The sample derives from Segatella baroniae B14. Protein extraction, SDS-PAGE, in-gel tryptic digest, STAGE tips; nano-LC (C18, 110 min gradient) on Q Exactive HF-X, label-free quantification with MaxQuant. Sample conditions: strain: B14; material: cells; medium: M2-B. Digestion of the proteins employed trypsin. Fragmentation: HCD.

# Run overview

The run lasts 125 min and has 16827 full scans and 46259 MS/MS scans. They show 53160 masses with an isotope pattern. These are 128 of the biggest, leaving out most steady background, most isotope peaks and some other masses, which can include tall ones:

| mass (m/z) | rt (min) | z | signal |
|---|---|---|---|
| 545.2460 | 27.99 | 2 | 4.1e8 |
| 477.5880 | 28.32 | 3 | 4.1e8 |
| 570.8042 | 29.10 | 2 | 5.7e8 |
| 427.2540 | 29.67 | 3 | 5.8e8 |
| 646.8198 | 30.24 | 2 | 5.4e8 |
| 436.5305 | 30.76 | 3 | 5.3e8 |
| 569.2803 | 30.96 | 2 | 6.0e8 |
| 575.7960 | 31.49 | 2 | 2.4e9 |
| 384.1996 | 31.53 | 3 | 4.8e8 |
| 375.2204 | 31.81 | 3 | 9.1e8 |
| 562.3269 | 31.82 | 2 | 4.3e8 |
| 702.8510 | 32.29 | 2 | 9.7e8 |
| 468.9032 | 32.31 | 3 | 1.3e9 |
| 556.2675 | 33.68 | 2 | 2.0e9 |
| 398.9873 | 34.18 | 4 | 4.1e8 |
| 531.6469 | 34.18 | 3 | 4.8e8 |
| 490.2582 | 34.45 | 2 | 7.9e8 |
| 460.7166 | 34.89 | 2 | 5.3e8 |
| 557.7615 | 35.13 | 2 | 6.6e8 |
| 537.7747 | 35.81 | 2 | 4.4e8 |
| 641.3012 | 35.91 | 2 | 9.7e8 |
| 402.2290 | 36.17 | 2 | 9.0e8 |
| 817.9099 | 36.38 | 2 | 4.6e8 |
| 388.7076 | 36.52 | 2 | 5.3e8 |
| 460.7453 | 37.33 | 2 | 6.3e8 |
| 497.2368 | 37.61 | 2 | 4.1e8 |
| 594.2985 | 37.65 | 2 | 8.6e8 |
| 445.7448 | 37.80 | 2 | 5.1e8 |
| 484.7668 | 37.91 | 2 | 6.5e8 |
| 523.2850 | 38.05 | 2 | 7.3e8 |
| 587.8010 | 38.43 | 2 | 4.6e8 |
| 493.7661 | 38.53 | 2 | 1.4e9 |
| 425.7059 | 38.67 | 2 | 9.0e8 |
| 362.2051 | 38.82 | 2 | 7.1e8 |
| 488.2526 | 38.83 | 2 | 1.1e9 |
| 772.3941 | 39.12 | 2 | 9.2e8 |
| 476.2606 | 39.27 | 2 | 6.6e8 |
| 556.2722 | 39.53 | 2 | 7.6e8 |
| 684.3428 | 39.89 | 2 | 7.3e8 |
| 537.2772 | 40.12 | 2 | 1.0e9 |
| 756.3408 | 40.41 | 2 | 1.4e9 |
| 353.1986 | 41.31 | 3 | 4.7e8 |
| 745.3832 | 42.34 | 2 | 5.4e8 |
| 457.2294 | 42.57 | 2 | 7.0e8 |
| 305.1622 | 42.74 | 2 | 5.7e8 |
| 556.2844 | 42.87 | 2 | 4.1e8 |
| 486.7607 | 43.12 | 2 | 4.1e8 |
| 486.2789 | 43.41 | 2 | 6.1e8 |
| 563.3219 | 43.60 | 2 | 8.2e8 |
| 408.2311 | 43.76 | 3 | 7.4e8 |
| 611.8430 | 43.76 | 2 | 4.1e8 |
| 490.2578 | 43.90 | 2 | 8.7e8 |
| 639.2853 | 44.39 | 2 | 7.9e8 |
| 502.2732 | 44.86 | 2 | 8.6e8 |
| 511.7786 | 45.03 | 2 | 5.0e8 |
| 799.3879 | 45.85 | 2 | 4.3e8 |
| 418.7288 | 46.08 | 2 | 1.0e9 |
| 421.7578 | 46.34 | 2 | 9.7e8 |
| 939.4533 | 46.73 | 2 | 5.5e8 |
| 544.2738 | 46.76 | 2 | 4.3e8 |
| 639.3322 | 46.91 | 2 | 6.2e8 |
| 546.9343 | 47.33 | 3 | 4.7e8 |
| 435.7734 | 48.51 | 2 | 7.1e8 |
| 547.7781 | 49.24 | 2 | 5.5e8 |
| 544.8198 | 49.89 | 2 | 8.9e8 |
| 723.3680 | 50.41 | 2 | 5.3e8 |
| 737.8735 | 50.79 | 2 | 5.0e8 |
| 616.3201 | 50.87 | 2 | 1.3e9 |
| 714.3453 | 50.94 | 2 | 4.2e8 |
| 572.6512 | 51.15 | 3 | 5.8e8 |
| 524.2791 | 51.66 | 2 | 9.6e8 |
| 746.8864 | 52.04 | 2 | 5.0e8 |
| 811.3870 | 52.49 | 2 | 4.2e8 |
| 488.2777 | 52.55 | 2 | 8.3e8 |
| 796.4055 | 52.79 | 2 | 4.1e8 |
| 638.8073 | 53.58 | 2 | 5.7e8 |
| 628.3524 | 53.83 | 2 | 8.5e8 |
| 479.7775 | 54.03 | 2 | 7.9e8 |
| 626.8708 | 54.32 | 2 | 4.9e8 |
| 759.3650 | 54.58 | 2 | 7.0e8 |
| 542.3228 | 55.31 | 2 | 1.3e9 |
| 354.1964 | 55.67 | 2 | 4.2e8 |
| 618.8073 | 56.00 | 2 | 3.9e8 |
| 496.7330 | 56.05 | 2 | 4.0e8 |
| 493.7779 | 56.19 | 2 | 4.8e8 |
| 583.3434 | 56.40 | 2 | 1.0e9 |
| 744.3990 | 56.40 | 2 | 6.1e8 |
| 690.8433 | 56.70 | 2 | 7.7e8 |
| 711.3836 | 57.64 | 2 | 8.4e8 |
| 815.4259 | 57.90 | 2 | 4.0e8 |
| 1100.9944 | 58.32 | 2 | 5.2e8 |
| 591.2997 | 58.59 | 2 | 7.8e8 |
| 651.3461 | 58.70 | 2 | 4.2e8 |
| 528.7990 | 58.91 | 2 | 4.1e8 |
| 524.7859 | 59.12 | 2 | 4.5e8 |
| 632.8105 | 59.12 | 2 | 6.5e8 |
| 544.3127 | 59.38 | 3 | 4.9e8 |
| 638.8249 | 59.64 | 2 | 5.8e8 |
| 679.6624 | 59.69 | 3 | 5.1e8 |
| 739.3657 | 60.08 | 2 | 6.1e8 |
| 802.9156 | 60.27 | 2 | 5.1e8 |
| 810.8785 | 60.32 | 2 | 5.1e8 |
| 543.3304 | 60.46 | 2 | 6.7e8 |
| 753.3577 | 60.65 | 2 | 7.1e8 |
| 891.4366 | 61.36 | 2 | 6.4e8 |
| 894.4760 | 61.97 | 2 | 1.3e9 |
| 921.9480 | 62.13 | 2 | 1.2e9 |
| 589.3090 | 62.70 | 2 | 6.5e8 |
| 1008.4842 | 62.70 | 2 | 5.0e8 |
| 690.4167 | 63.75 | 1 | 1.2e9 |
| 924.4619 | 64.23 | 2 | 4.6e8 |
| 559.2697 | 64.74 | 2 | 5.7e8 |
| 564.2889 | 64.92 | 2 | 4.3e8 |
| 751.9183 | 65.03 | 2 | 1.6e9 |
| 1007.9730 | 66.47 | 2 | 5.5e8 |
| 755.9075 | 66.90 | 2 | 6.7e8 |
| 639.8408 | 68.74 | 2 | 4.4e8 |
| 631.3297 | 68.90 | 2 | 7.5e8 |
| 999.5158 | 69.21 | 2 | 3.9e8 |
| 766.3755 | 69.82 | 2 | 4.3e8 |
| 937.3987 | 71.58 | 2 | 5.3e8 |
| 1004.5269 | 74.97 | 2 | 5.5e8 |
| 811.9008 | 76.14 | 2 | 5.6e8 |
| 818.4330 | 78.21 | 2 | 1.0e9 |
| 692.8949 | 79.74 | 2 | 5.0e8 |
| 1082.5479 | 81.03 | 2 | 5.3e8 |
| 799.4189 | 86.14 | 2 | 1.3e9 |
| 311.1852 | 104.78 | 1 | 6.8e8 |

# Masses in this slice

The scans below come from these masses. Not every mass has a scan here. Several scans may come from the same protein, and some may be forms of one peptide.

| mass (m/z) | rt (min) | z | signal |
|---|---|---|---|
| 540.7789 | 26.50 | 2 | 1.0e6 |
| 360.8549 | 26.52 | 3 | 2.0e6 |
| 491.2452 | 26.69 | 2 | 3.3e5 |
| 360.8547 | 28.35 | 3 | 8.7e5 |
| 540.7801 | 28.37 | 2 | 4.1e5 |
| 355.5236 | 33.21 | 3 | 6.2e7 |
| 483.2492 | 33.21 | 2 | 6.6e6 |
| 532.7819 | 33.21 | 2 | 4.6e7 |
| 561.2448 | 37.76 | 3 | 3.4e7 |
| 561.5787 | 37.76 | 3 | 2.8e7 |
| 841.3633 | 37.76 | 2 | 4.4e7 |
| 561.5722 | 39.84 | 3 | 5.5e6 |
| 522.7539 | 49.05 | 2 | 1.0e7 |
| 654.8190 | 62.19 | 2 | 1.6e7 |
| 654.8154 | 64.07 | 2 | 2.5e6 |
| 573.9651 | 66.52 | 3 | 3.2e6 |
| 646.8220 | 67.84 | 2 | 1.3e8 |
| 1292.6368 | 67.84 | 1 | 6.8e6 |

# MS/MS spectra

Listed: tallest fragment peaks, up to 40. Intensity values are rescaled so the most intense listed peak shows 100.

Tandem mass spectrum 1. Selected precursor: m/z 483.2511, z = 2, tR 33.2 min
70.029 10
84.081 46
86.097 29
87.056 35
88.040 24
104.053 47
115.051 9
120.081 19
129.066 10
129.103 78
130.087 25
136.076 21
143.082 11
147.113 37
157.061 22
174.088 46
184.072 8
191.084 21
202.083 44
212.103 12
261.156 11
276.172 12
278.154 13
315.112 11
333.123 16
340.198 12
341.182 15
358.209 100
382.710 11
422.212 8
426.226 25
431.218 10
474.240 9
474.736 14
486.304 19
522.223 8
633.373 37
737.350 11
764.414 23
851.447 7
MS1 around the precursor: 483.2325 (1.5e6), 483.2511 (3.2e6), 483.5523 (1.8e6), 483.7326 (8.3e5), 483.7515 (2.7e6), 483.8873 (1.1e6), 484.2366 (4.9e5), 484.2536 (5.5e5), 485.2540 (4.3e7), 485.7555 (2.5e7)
Explained peaks: 84.081: imm K-NH3 | 87.056: a1 | 104.053: imm M | 120.081: imm F | 129.103: y1-H2O | 130.087: y1-NH3 | 147.113: y1 | 174.088: a2 | 184.072: b2-H2O | 202.083: b2 | 212.103: internal-PN | 261.156: y2 | 276.172: internal-FK | 315.112: b3-H2O | 333.123: b3 | 340.198: y3-H2O | 341.182: y3-NH3 | 358.209: y3 | 382.710: y6++ | 426.226: y7++ | 474.240: prec-H2O++ | 474.736: prec-NH3++ | 486.304: y4 | 633.373: y5 | 764.414: y6 | 851.447: y7
Candidates, best first:
- NSMFKPNK, 90%
From: Putative RagA protein (PBR_0001, D8DXH1, Segatella baroniae)

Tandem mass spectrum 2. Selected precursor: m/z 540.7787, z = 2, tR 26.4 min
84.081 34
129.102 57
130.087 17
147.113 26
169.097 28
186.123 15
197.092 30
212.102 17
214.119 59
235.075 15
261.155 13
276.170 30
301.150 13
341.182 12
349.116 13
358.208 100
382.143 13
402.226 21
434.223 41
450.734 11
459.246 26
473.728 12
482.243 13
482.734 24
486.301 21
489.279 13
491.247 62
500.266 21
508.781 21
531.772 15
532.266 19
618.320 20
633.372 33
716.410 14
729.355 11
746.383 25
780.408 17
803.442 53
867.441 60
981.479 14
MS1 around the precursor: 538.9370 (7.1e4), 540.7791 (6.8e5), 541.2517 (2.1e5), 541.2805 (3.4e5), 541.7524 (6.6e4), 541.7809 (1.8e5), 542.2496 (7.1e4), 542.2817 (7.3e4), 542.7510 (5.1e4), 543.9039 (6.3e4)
Compared with scan 1, the neutral mass is about 115.06 Da heavier. Recurring here: that scan's y1, y2, y3, y4 and y5.
Explained peaks: 84.081: imm K-NH3 | 129.102: y1-H2O | 130.087: y1-NH3 | 147.113: y1 | 186.123: a2 | 197.092: b2-NH3 | 212.102: internal-PN | 214.119: b2 | 235.075: internal-SM[Oxidation] | 261.155: y2 | 276.170: internal-FK | 301.150: b3 | 341.182: y3-NH3 | 349.116: internal-NSM[Oxidation] | 358.208: y3 | 382.143: internal-SM[Oxidation]F | 402.226: y7-CH4SO++ | 434.223: y7++ | 459.246: y8-CH4SO++ | 482.243: y8-H2O++ | 482.734: y8-NH3++ | 486.301: y4 | 491.247: y8++ | 508.781: prec-CH4SO++ | 531.772: prec-H2O++ | 532.266: prec-NH3++ | 633.372: y5 | 716.410: y6-CH4SO | 780.408: y6 | 803.442: y7-CH4SO | 867.441: y7 | 981.479: y8
Candidates, best first:
- VNSM[Oxidation]FKPNK, 99%
From: Putative RagA protein (PBR_0001, D8DXH1, Segatella baroniae)

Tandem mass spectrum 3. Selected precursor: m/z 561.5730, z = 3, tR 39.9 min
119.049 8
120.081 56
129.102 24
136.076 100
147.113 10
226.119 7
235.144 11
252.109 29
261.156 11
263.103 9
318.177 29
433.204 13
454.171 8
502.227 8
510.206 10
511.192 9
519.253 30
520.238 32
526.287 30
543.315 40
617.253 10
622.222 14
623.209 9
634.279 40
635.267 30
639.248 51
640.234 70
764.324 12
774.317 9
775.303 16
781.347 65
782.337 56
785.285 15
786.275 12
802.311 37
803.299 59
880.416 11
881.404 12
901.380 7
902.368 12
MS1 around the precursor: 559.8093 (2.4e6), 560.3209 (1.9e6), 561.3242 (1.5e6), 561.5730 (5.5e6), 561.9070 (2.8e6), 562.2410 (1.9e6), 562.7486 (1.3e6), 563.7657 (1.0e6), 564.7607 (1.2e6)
Explained peaks: 120.081: imm F | 129.102: y1-H2O | 136.076: imm Y | 147.113: y1 | 252.109: b2 | 261.156: y2 | 263.103: internal-FD | 318.177: y3 | 454.171: b4 | 502.227: y5-NH3 | 511.192: b5 | 519.253: y5 | 617.253: y6-NH3 | 622.222: b6-H2O | 623.209: b6-NH3 | 634.279: y6 | 640.234: b6 | 764.324: y7-NH3 | 775.303: a7 | 781.347: y7 | 785.285: b7-H2O | 786.275: b7-NH3 | 803.299: b7 | 880.416: y8 | 902.368: b8
Candidates, best first:
- HNSN[Deamidated]GEYVFDSNGNK, 90%
From: Putative RagA protein (PBR_0001, D8DXH1, Segatella baroniae)

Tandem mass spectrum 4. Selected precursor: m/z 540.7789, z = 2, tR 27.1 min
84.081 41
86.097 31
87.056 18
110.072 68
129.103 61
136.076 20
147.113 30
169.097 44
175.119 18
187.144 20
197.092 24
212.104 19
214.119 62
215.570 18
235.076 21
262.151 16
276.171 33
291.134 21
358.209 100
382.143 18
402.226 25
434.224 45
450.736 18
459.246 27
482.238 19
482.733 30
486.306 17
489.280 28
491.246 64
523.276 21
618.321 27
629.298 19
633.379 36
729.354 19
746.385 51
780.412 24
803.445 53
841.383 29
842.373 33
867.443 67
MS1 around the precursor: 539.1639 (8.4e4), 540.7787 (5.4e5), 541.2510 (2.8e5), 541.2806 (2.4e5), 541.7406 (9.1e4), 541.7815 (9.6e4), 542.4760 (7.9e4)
The same precursor as scan 2. The peaks in common include scan 2's y1, y3, y4, y5, y6, y7, y7++ and y8++.
Explained peaks: 84.081: imm K-NH3 | 87.056: imm N | 129.103: y1-H2O | 147.113: y1 | 197.092: b2-NH3 | 214.119: b2 | 358.209: y3 | 382.143: internal-SM[Oxidation]F | 402.226: y7-CH4SO++ | 434.224: y7++ | 459.246: y8-CH4SO++ | 482.238: y8-H2O++ | 482.733: y8-NH3++ | 486.306: y4 | 491.246: y8++ | 633.379: y5 | 780.412: y6 | 803.445: y7-CH4SO | 867.443: y7
Candidates, best first:
- VNSM[Oxidation]FKPNK, 99%
From: Putative RagA protein (PBR_0001, D8DXH1, Segatella baroniae)

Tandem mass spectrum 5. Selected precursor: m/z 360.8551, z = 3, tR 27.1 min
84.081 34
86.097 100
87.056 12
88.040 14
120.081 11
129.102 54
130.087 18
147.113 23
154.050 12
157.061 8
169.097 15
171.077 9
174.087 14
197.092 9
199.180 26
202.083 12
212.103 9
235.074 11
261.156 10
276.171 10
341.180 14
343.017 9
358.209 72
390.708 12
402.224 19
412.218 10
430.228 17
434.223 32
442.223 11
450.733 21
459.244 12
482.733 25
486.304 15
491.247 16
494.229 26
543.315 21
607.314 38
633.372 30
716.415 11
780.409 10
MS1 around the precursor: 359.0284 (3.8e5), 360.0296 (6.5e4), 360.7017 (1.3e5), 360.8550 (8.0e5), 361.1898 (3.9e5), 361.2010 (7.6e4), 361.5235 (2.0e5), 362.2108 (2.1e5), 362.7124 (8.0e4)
Same neutral mass as scan 4, at another charge and at about the same time. Shared peaks include that scan's y1, y3, y4, y5, y6, y7++ and y8++.
Explained peaks: 84.081: imm K-NH3 | 87.056: imm N | 120.081: imm F | 129.102: y1-H2O | 130.087: y1-NH3 | 147.113: y1 | 197.092: b2-NH3 | 261.156: y2 | 341.180: y3-NH3 | 358.209: y3 | 390.708: y6++ | 402.224: y7-CH4SO++ | 434.223: y7++ | 459.244: y8-CH4SO++ | 482.733: y8-NH3++ | 486.304: y4 | 491.247: y8++ | 633.372: y5 | 780.409: y6
Candidates, best first:
- VNSM[Oxidation]FKPNK, 99%
From: Putative RagA protein (PBR_0001, D8DXH1, Segatella baroniae)

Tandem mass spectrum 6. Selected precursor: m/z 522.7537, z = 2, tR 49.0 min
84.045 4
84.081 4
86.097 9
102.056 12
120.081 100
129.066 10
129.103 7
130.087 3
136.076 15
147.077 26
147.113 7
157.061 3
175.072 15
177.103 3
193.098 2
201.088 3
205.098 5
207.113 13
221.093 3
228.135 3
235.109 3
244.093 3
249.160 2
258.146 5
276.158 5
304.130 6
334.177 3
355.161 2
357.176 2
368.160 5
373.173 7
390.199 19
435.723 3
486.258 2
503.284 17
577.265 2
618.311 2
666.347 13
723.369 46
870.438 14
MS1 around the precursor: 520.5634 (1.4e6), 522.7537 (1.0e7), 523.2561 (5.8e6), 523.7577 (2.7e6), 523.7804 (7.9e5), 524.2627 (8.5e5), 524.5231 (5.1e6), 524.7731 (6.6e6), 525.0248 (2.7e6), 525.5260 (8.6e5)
Explained peaks: 84.045: imm E-H2O | 84.081: imm K-NH3 | 86.097: imm L/I | 102.056: imm E | 120.081: imm F | 129.103: y1-H2O | 130.087: y1-NH3 | 136.076: imm Y | 147.077: a2 | 147.113: y1 | 157.061: b2-H2O | 175.072: b2 | 177.103: internal-FG-CO | 193.098: internal-GY-CO | 205.098: internal-FG | 207.113: internal-SF-CO | 221.093: internal-GY | 228.135: internal-LN | 235.109: internal-SF | 244.093: internal-NE | 258.146: y2-H2O | 276.158: y2 | 304.130: b3-H2O | 334.177: internal-GYL | 357.176: internal-LNE | 368.160: internal-FGY | 373.173: y3-NH3 | 390.199: y3 | 435.723: y7++ | 486.258: y4-NH3 | 503.284: y4 | 666.347: y5 | 723.369: y6 | 870.438: y7
Candidates, best first:
- SSFGYLNEK, 99%
From: Putative RagA protein (PBR_0001, D8DXH1, Segatella baroniae)

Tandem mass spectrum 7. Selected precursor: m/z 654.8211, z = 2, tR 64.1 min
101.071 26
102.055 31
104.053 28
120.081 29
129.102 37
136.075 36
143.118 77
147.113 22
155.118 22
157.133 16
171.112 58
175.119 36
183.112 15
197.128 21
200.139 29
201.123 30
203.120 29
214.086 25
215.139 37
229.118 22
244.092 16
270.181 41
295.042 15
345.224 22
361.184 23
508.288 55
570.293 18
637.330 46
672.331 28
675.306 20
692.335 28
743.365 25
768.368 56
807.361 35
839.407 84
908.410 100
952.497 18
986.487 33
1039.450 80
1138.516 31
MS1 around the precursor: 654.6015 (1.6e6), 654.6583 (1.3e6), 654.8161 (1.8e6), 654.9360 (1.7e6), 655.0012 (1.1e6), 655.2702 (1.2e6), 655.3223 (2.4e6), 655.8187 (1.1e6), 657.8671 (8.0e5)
Explained peaks: 104.053: imm M | 120.081: imm F | 129.102: y1-H2O | 136.075: imm Y | 147.113: y1 | 570.293: y4
Candidates, best first:
- FM[Oxidation]APIYPYYK, 60%
From: Putative RagA protein (PBR_0001, D8DXH1, Segatella baroniae), if the peptide is right

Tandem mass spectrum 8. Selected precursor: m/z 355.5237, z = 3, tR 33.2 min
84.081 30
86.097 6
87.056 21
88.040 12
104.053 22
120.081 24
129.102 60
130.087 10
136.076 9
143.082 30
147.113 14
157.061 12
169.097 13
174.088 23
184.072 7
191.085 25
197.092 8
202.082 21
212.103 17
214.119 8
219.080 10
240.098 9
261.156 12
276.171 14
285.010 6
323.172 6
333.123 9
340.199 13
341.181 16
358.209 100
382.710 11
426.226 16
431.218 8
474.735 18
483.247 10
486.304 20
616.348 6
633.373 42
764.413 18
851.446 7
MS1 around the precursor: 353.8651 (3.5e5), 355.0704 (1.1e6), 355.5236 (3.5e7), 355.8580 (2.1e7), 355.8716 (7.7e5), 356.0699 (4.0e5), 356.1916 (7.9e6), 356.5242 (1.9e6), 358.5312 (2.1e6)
Compared with scan 2, this peptide measures about 15.99 Da lighter. Shared peaks include that scan's b2, y1, y2, y3, y4 and y5. Moved by the same mass, divided by the ion's charge: scan 2's y6 to 764.413, y7 to 851.446, y7++ to 426.226, y8++ to 483.247.
Explained peaks: 84.081: imm K-NH3 | 87.056: imm N | 104.053: imm M | 120.081: imm F | 129.102: y1-H2O | 130.087: y1-NH3 | 147.113: y1 | 174.088: internal-NS-CO | 184.072: internal-NS-H2O | 191.085: internal-SM-CO | 197.092: b2-NH3 | 202.082: internal-NS | 212.103: internal-PN | 214.119: b2 | 219.080: internal-SM | 261.156: y2 | 276.171: internal-FK | 333.123: internal-NSM | 340.199: y3-H2O | 341.181: y3-NH3 | 358.209: y3 | 382.710: y6++ | 426.226: y7++ | 474.735: y8-NH3++ | 483.247: y8++ | 486.304: y4 | 616.348: y5-NH3 | 633.373: y5 | 764.413: y6 | 851.446: y7
Candidates, best first:
- VNSMFKPNK, 99%
From: Putative RagA protein (PBR_0001, D8DXH1, Segatella baroniae)

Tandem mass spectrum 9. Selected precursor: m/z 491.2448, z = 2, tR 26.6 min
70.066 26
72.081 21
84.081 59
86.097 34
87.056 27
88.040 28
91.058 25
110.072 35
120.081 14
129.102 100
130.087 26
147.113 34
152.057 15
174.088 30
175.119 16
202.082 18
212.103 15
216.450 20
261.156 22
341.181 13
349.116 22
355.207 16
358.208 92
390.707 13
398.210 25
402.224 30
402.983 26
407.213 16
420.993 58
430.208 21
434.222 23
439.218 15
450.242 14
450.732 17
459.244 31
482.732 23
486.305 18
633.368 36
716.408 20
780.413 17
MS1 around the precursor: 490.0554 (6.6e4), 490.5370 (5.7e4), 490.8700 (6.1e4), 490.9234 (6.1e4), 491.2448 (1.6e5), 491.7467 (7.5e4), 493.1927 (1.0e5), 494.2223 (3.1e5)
Against scan 1, the neutral mass is about 15.99 Da heavier. Shared peaks include scan 1's b2, y1, y2, y3, y4 and y5. Shifted by that mass, divided by the ion's charge: scan 1's b3 to 349.116, y6 to 780.413, y6++ to 390.707, y7++ to 434.222.
Explained peaks: 70.066: imm P | 84.081: imm K-NH3 | 87.056: a1 | 120.081: imm F | 129.102: y1-H2O | 130.087: y1-NH3 | 147.113: y1 | 174.088: a2 | 202.082: b2 | 212.103: internal-PN | 261.156: y2 | 341.181: y3-NH3 | 349.116: b3 | 358.208: y3 | 390.707: y6++ | 402.224: y7-CH4SO++ | 434.222: y7++ | 459.244: prec-CH4SO++ | 482.732: prec-NH3++ | 486.305: y4 | 633.368: y5 | 716.408: y6-CH4SO | 780.413: y6
Candidates, best first:
- NSM[Oxidation]FKPNK, 99%
From: Putative RagA protein (PBR_0001, D8DXH1, Segatella baroniae)

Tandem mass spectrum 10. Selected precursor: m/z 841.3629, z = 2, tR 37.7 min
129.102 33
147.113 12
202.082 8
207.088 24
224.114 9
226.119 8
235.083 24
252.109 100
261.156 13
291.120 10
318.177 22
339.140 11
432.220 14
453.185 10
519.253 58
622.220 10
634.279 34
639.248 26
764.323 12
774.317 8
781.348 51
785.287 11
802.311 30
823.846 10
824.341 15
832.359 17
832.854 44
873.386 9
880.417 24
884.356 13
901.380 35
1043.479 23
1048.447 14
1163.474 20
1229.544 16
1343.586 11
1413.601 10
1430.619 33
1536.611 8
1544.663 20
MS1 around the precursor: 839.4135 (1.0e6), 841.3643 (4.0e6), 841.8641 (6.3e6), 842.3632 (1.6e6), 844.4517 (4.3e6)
Against scan 3, the neutral mass is about 0.99 Da lighter. Shared peaks include that scan's b2, y1, y2, y3, y5, y6, y7 and y8. Shifted by that mass: scan 3's b4 to 453.185, b6 to 639.248, b7 to 802.311, b8 to 901.380.
Explained peaks: 129.102: y1-H2O | 147.113: y1 | 202.082: internal-NS | 224.114: a2 | 235.083: b2-NH3 | 252.109: b2 | 261.156: y2 | 318.177: y3 | 339.140: b3 | 432.220: y4 | 453.185: b4 | 519.253: y5 | 622.220: b6-NH3 | 634.279: y6 | 639.248: b6 | 764.323: y7-NH3 | 774.317: a7 | 781.348: y7 | 785.287: b7-NH3 | 802.311: b7 | 832.359: prec-H2O++ | 832.854: prec-NH3++ | 873.386: a8 | 880.417: y8 | 884.356: b8-NH3 | 901.380: b8 | 1043.479: y9 | 1048.447: b9 | 1163.474: b10 | 1229.544: y11 | 1343.586: y12 | 1413.601: y13-NH3 | 1430.619: y13 | 1544.663: y14
Candidates, best first:
- HNSNGEYVFDSNGNK, 99%
From: Putative RagA protein (PBR_0001, D8DXH1, Segatella baroniae)

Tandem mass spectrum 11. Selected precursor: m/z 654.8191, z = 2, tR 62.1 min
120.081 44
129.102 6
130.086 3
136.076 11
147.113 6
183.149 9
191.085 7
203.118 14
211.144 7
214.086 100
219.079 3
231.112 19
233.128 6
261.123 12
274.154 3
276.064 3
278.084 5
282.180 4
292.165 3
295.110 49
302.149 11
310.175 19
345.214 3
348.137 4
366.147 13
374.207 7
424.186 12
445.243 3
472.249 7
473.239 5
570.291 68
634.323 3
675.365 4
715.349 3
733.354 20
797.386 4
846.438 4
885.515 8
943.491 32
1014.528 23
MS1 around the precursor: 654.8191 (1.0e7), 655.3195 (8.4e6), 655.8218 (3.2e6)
Explained peaks: 120.081: imm F | 129.102: y1-H2O | 130.086: y1-NH3 | 136.076: imm Y | 147.113: y1 | 183.149: internal-PI-CO | 191.085: internal-M[Oxidation]A-CO | 211.144: internal-PI | 219.079: internal-M[Oxidation]A | 231.112: b2-CH4SO | 233.128: internal-YP-CO | 261.123: internal-YP | 282.180: internal-API | 292.165: y2-H2O | 295.110: b2 | 302.149: b3-CH4SO | 310.175: y2 | 348.137: b3-H2O | 366.147: b3 | 374.207: internal-PIY | 424.186: internal-YPY | 445.243: internal-APIY | 472.249: y7++ | 473.239: y3 | 570.291: y4 | 634.323: internal-PIYPY | 733.354: y5 | 797.386: internal-PIYPYY | 846.438: y6 | 943.491: y7 | 1014.528: y8
Candidates, best first:
- FM[Oxidation]APIYPYYK, 99%
From: Putative RagA protein (PBR_0001, D8DXH1, Segatella baroniae)

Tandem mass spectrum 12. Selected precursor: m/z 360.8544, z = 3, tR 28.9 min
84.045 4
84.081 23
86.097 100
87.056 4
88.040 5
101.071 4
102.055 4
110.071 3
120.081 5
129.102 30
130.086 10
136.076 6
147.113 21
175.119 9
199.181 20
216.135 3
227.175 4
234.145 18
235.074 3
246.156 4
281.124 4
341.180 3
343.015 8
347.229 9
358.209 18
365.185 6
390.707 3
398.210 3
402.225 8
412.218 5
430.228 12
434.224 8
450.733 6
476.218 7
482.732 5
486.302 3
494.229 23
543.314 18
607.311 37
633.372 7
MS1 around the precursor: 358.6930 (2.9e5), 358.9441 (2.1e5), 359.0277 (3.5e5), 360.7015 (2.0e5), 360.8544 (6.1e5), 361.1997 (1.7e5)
The same neutral mass as scan 2, at another charge, but 2 min later. Shared peaks include that scan's y1, y3, y4, y5 and y7++.
Explained peaks: 84.081: imm K-NH3 | 87.056: imm N | 120.081: imm F | 129.102: y1-H2O | 130.086: y1-NH3 | 147.113: y1 | 341.180: y3-NH3 | 358.209: y3 | 390.707: y6++ | 402.225: y7-CH4SO++ | 434.224: y7++ | 482.732: y8-NH3++ | 486.302: y4 | 633.372: y5
Candidates, best first:
- VNSM[Oxidation]FKPNK, 99%
From: Putative RagA protein (PBR_0001, D8DXH1, Segatella baroniae)

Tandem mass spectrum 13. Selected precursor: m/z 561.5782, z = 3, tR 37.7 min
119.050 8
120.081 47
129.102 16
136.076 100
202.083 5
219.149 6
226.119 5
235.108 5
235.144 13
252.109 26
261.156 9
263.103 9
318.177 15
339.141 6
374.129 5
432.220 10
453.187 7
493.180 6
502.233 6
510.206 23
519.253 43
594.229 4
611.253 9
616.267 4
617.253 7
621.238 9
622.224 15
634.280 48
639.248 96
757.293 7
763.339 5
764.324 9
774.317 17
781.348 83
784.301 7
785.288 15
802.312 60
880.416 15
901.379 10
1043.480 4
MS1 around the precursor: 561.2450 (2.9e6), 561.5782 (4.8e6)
Explained peaks: 120.081: imm F | 129.102: y1-H2O | 136.076: imm Y | 202.083: internal-NS | 235.108: internal-FD-CO | 252.109: b2 | 261.156: y2 | 263.103: internal-FD | 318.177: y3 | 339.141: b3 | 374.129: internal-DSNG | 432.220: y4 | 453.187: b4 | 493.180: b5-NH3 | 510.206: b5 | 519.253: y5 | 611.253: a6 | 616.267: y6-H2O | 617.253: y6-NH3 | 621.238: b6-H2O | 622.224: b6-NH3 | 634.280: y6 | 639.248: b6 | 763.339: y7-H2O | 764.324: y7-NH3 | 774.317: a7 | 781.348: y7 | 784.301: b7-H2O | 785.288: b7-NH3 | 802.312: b7 | 880.416: y8 | 901.379: b8 | 1043.480: y9
Candidates, best first:
- HNSNGEYVFDSNGNK at M+1, 99%
From: Putative RagA protein (PBR_0001, D8DXH1, Segatella baroniae)

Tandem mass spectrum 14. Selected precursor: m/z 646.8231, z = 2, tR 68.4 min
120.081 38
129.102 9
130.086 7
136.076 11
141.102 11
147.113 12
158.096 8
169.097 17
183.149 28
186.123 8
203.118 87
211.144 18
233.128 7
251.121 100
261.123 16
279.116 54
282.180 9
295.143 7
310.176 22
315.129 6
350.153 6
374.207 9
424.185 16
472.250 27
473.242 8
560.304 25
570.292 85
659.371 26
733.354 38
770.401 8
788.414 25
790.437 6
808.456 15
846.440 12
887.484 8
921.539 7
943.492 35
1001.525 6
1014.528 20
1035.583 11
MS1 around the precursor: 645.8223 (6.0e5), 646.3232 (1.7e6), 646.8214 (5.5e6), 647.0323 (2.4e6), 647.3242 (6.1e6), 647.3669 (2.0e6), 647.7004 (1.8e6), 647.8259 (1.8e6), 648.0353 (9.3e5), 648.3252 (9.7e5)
Compared with scan 11, this peptide measures about 15.99 Da lighter. Recurring here: scan 11's y2, y3, y4, y5, y6, y7, y7++ and y8. Moved by the same mass: scan 11's b2 to 279.116, b3 to 350.153.
Explained peaks: 120.081: imm F | 129.102: y1-H2O | 130.086: y1-NH3 | 136.076: imm Y | 141.102: internal-AP-CO | 147.113: y1 | 169.097: internal-AP | 183.149: internal-PI-CO | 211.144: internal-PI | 233.128: internal-YP-CO | 251.121: a2 | 261.123: internal-YP | 279.116: b2 | 282.180: internal-API | 310.176: y2 | 350.153: b3 | 374.207: internal-PIY | 424.185: internal-YPY | 472.250: y7++ | 473.242: y3 | 570.292: y4 | 733.354: y5 | 846.440: y6 | 943.492: y7 | 1014.528: y8
Candidates, best first:
- FMAPIYPYYK, 99%
From: Putative RagA protein (PBR_0001, D8DXH1, Segatella baroniae)

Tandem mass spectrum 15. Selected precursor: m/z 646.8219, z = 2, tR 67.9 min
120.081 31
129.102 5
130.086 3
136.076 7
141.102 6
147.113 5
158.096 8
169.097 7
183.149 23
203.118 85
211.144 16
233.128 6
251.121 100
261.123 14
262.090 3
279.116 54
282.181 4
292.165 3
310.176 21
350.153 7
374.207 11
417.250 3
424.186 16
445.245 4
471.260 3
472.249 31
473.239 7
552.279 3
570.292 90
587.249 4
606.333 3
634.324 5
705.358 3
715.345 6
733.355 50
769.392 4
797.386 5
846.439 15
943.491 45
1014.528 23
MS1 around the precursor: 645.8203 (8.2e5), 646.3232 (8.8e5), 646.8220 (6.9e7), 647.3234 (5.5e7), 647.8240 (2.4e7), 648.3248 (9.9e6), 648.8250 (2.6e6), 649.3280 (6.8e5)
The same precursor as scan 14 and at about the same time. Recurring here: scan 14's y2, y3, y4, y5, y6, y7, y7++ and y8.
Explained peaks: 120.081: imm F | 129.102: y1-H2O | 130.086: y1-NH3 | 136.076: imm Y | 141.102: internal-AP-CO | 147.113: y1 | 169.097: internal-AP | 183.149: internal-PI-CO | 211.144: internal-PI | 233.128: internal-YP-CO | 251.121: a2 | 261.123: internal-YP | 279.116: b2 | 282.181: internal-API | 292.165: y2-H2O | 310.176: y2 | 350.153: b3 | 374.207: internal-PIY | 424.186: internal-YPY | 445.245: internal-APIY | 471.260: internal-PIYP | 472.249: y7++ | 473.239: y3 | 552.279: y4-H2O | 570.292: y4 | 587.249: internal-YPYY | 634.324: internal-PIYPY | 733.355: y5 | 797.386: internal-PIYPYY | 846.439: y6 | 943.491: y7 | 1014.528: y8
Candidates, best first:
- FMAPIYPYYK, 99%
From: Putative RagA protein (PBR_0001, D8DXH1, Segatella baroniae)

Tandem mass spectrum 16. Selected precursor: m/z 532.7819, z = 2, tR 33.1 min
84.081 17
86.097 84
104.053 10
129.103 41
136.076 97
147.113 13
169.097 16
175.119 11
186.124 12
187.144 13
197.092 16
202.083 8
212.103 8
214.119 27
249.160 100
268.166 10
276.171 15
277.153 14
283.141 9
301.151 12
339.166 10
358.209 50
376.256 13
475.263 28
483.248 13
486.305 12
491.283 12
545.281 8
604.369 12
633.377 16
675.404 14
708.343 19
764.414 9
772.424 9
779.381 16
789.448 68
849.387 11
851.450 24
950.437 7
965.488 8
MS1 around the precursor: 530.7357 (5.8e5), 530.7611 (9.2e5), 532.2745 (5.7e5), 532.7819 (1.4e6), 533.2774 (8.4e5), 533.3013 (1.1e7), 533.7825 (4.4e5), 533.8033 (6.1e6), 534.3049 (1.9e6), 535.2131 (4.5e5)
The same neutral mass as scan 8, at another charge and at about the same time. Recurring here: that scan's b2, y1, y3, y4, y5, y6, y7 and y8++.
Explained peaks: 84.081: imm K-NH3 | 104.053: imm M | 129.103: y1-H2O | 147.113: y1 | 186.124: a2 | 197.092: b2-NH3 | 214.119: b2 | 283.141: b3-H2O | 301.151: b3 | 358.209: y3 | 483.248: y8++ | 486.305: y4 | 633.377: y5 | 764.414: y6 | 851.450: y7 | 965.488: y8
Candidates, best first:
- VNSMFKPNK, 99%
From: Putative RagA protein (PBR_0001, D8DXH1, Segatella baroniae)
Apparently also in the isolation window: YINAIDTKK/2 at m/z 533.30, with 277.153: b2 | 376.256: y3 | 491.283: y4 | 604.369: y5 | 675.404: y6 | 789.448: y7

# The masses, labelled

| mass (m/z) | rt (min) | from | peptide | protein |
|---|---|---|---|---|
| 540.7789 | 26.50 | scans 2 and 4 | VNSM[Oxidation]FKPNK | Putative RagA protein (D8DXH1) |
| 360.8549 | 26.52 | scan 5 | VNSM[Oxidation]FKPNK | Putative RagA protein (D8DXH1) |
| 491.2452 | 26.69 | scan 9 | NSM[Oxidation]FKPNK | Putative RagA protein (D8DXH1) |
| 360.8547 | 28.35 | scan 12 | VNSM[Oxidation]FKPNK | Putative RagA protein (D8DXH1) |
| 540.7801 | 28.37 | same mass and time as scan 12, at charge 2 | VNSM[Oxidation]FKPNK | Putative RagA protein (D8DXH1) |
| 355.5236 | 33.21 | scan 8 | VNSMFKPNK | Putative RagA protein (D8DXH1) |
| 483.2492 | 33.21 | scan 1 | NSMFKPNK | Putative RagA protein (D8DXH1) |
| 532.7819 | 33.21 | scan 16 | VNSMFKPNK | Putative RagA protein (D8DXH1) |
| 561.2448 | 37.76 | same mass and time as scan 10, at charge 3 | HNSNGEYVFDSNGNK | Putative RagA protein (D8DXH1) |
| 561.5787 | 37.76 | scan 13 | HNSNGEYVFDSNGNK at M+1 | Putative RagA protein (D8DXH1) |
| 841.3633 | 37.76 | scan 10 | HNSNGEYVFDSNGNK | Putative RagA protein (D8DXH1) |
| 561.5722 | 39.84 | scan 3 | HNSN[Deamidated]GEYVFDSNGNK | Putative RagA protein (D8DXH1) |
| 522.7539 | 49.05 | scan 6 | SSFGYLNEK | Putative RagA protein (D8DXH1) |
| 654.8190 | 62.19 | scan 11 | FM[Oxidation]APIYPYYK | Putative RagA protein (D8DXH1) |
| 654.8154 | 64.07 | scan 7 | FM[Oxidation]APIYPYYK (uncertain) | Putative RagA protein (D8DXH1), if the peptide is right |
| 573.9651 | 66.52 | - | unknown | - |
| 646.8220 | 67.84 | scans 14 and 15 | FMAPIYPYYK | Putative RagA protein (D8DXH1) |
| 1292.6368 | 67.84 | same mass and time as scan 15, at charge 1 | FMAPIYPYYK | Putative RagA protein (D8DXH1) |

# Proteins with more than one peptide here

- Scans 1, 2, 3, 4, 5, 6, 8, 9, 10, 11, 12, 13, 14, 15 and 16: 5 peptides of Putative RagA protein (PBR_0001, D8DXH1, Segatella baroniae). These scans cover residues 359-367, 382-390 and 425-449 of its 943 residues. Scan 7 may belong here too.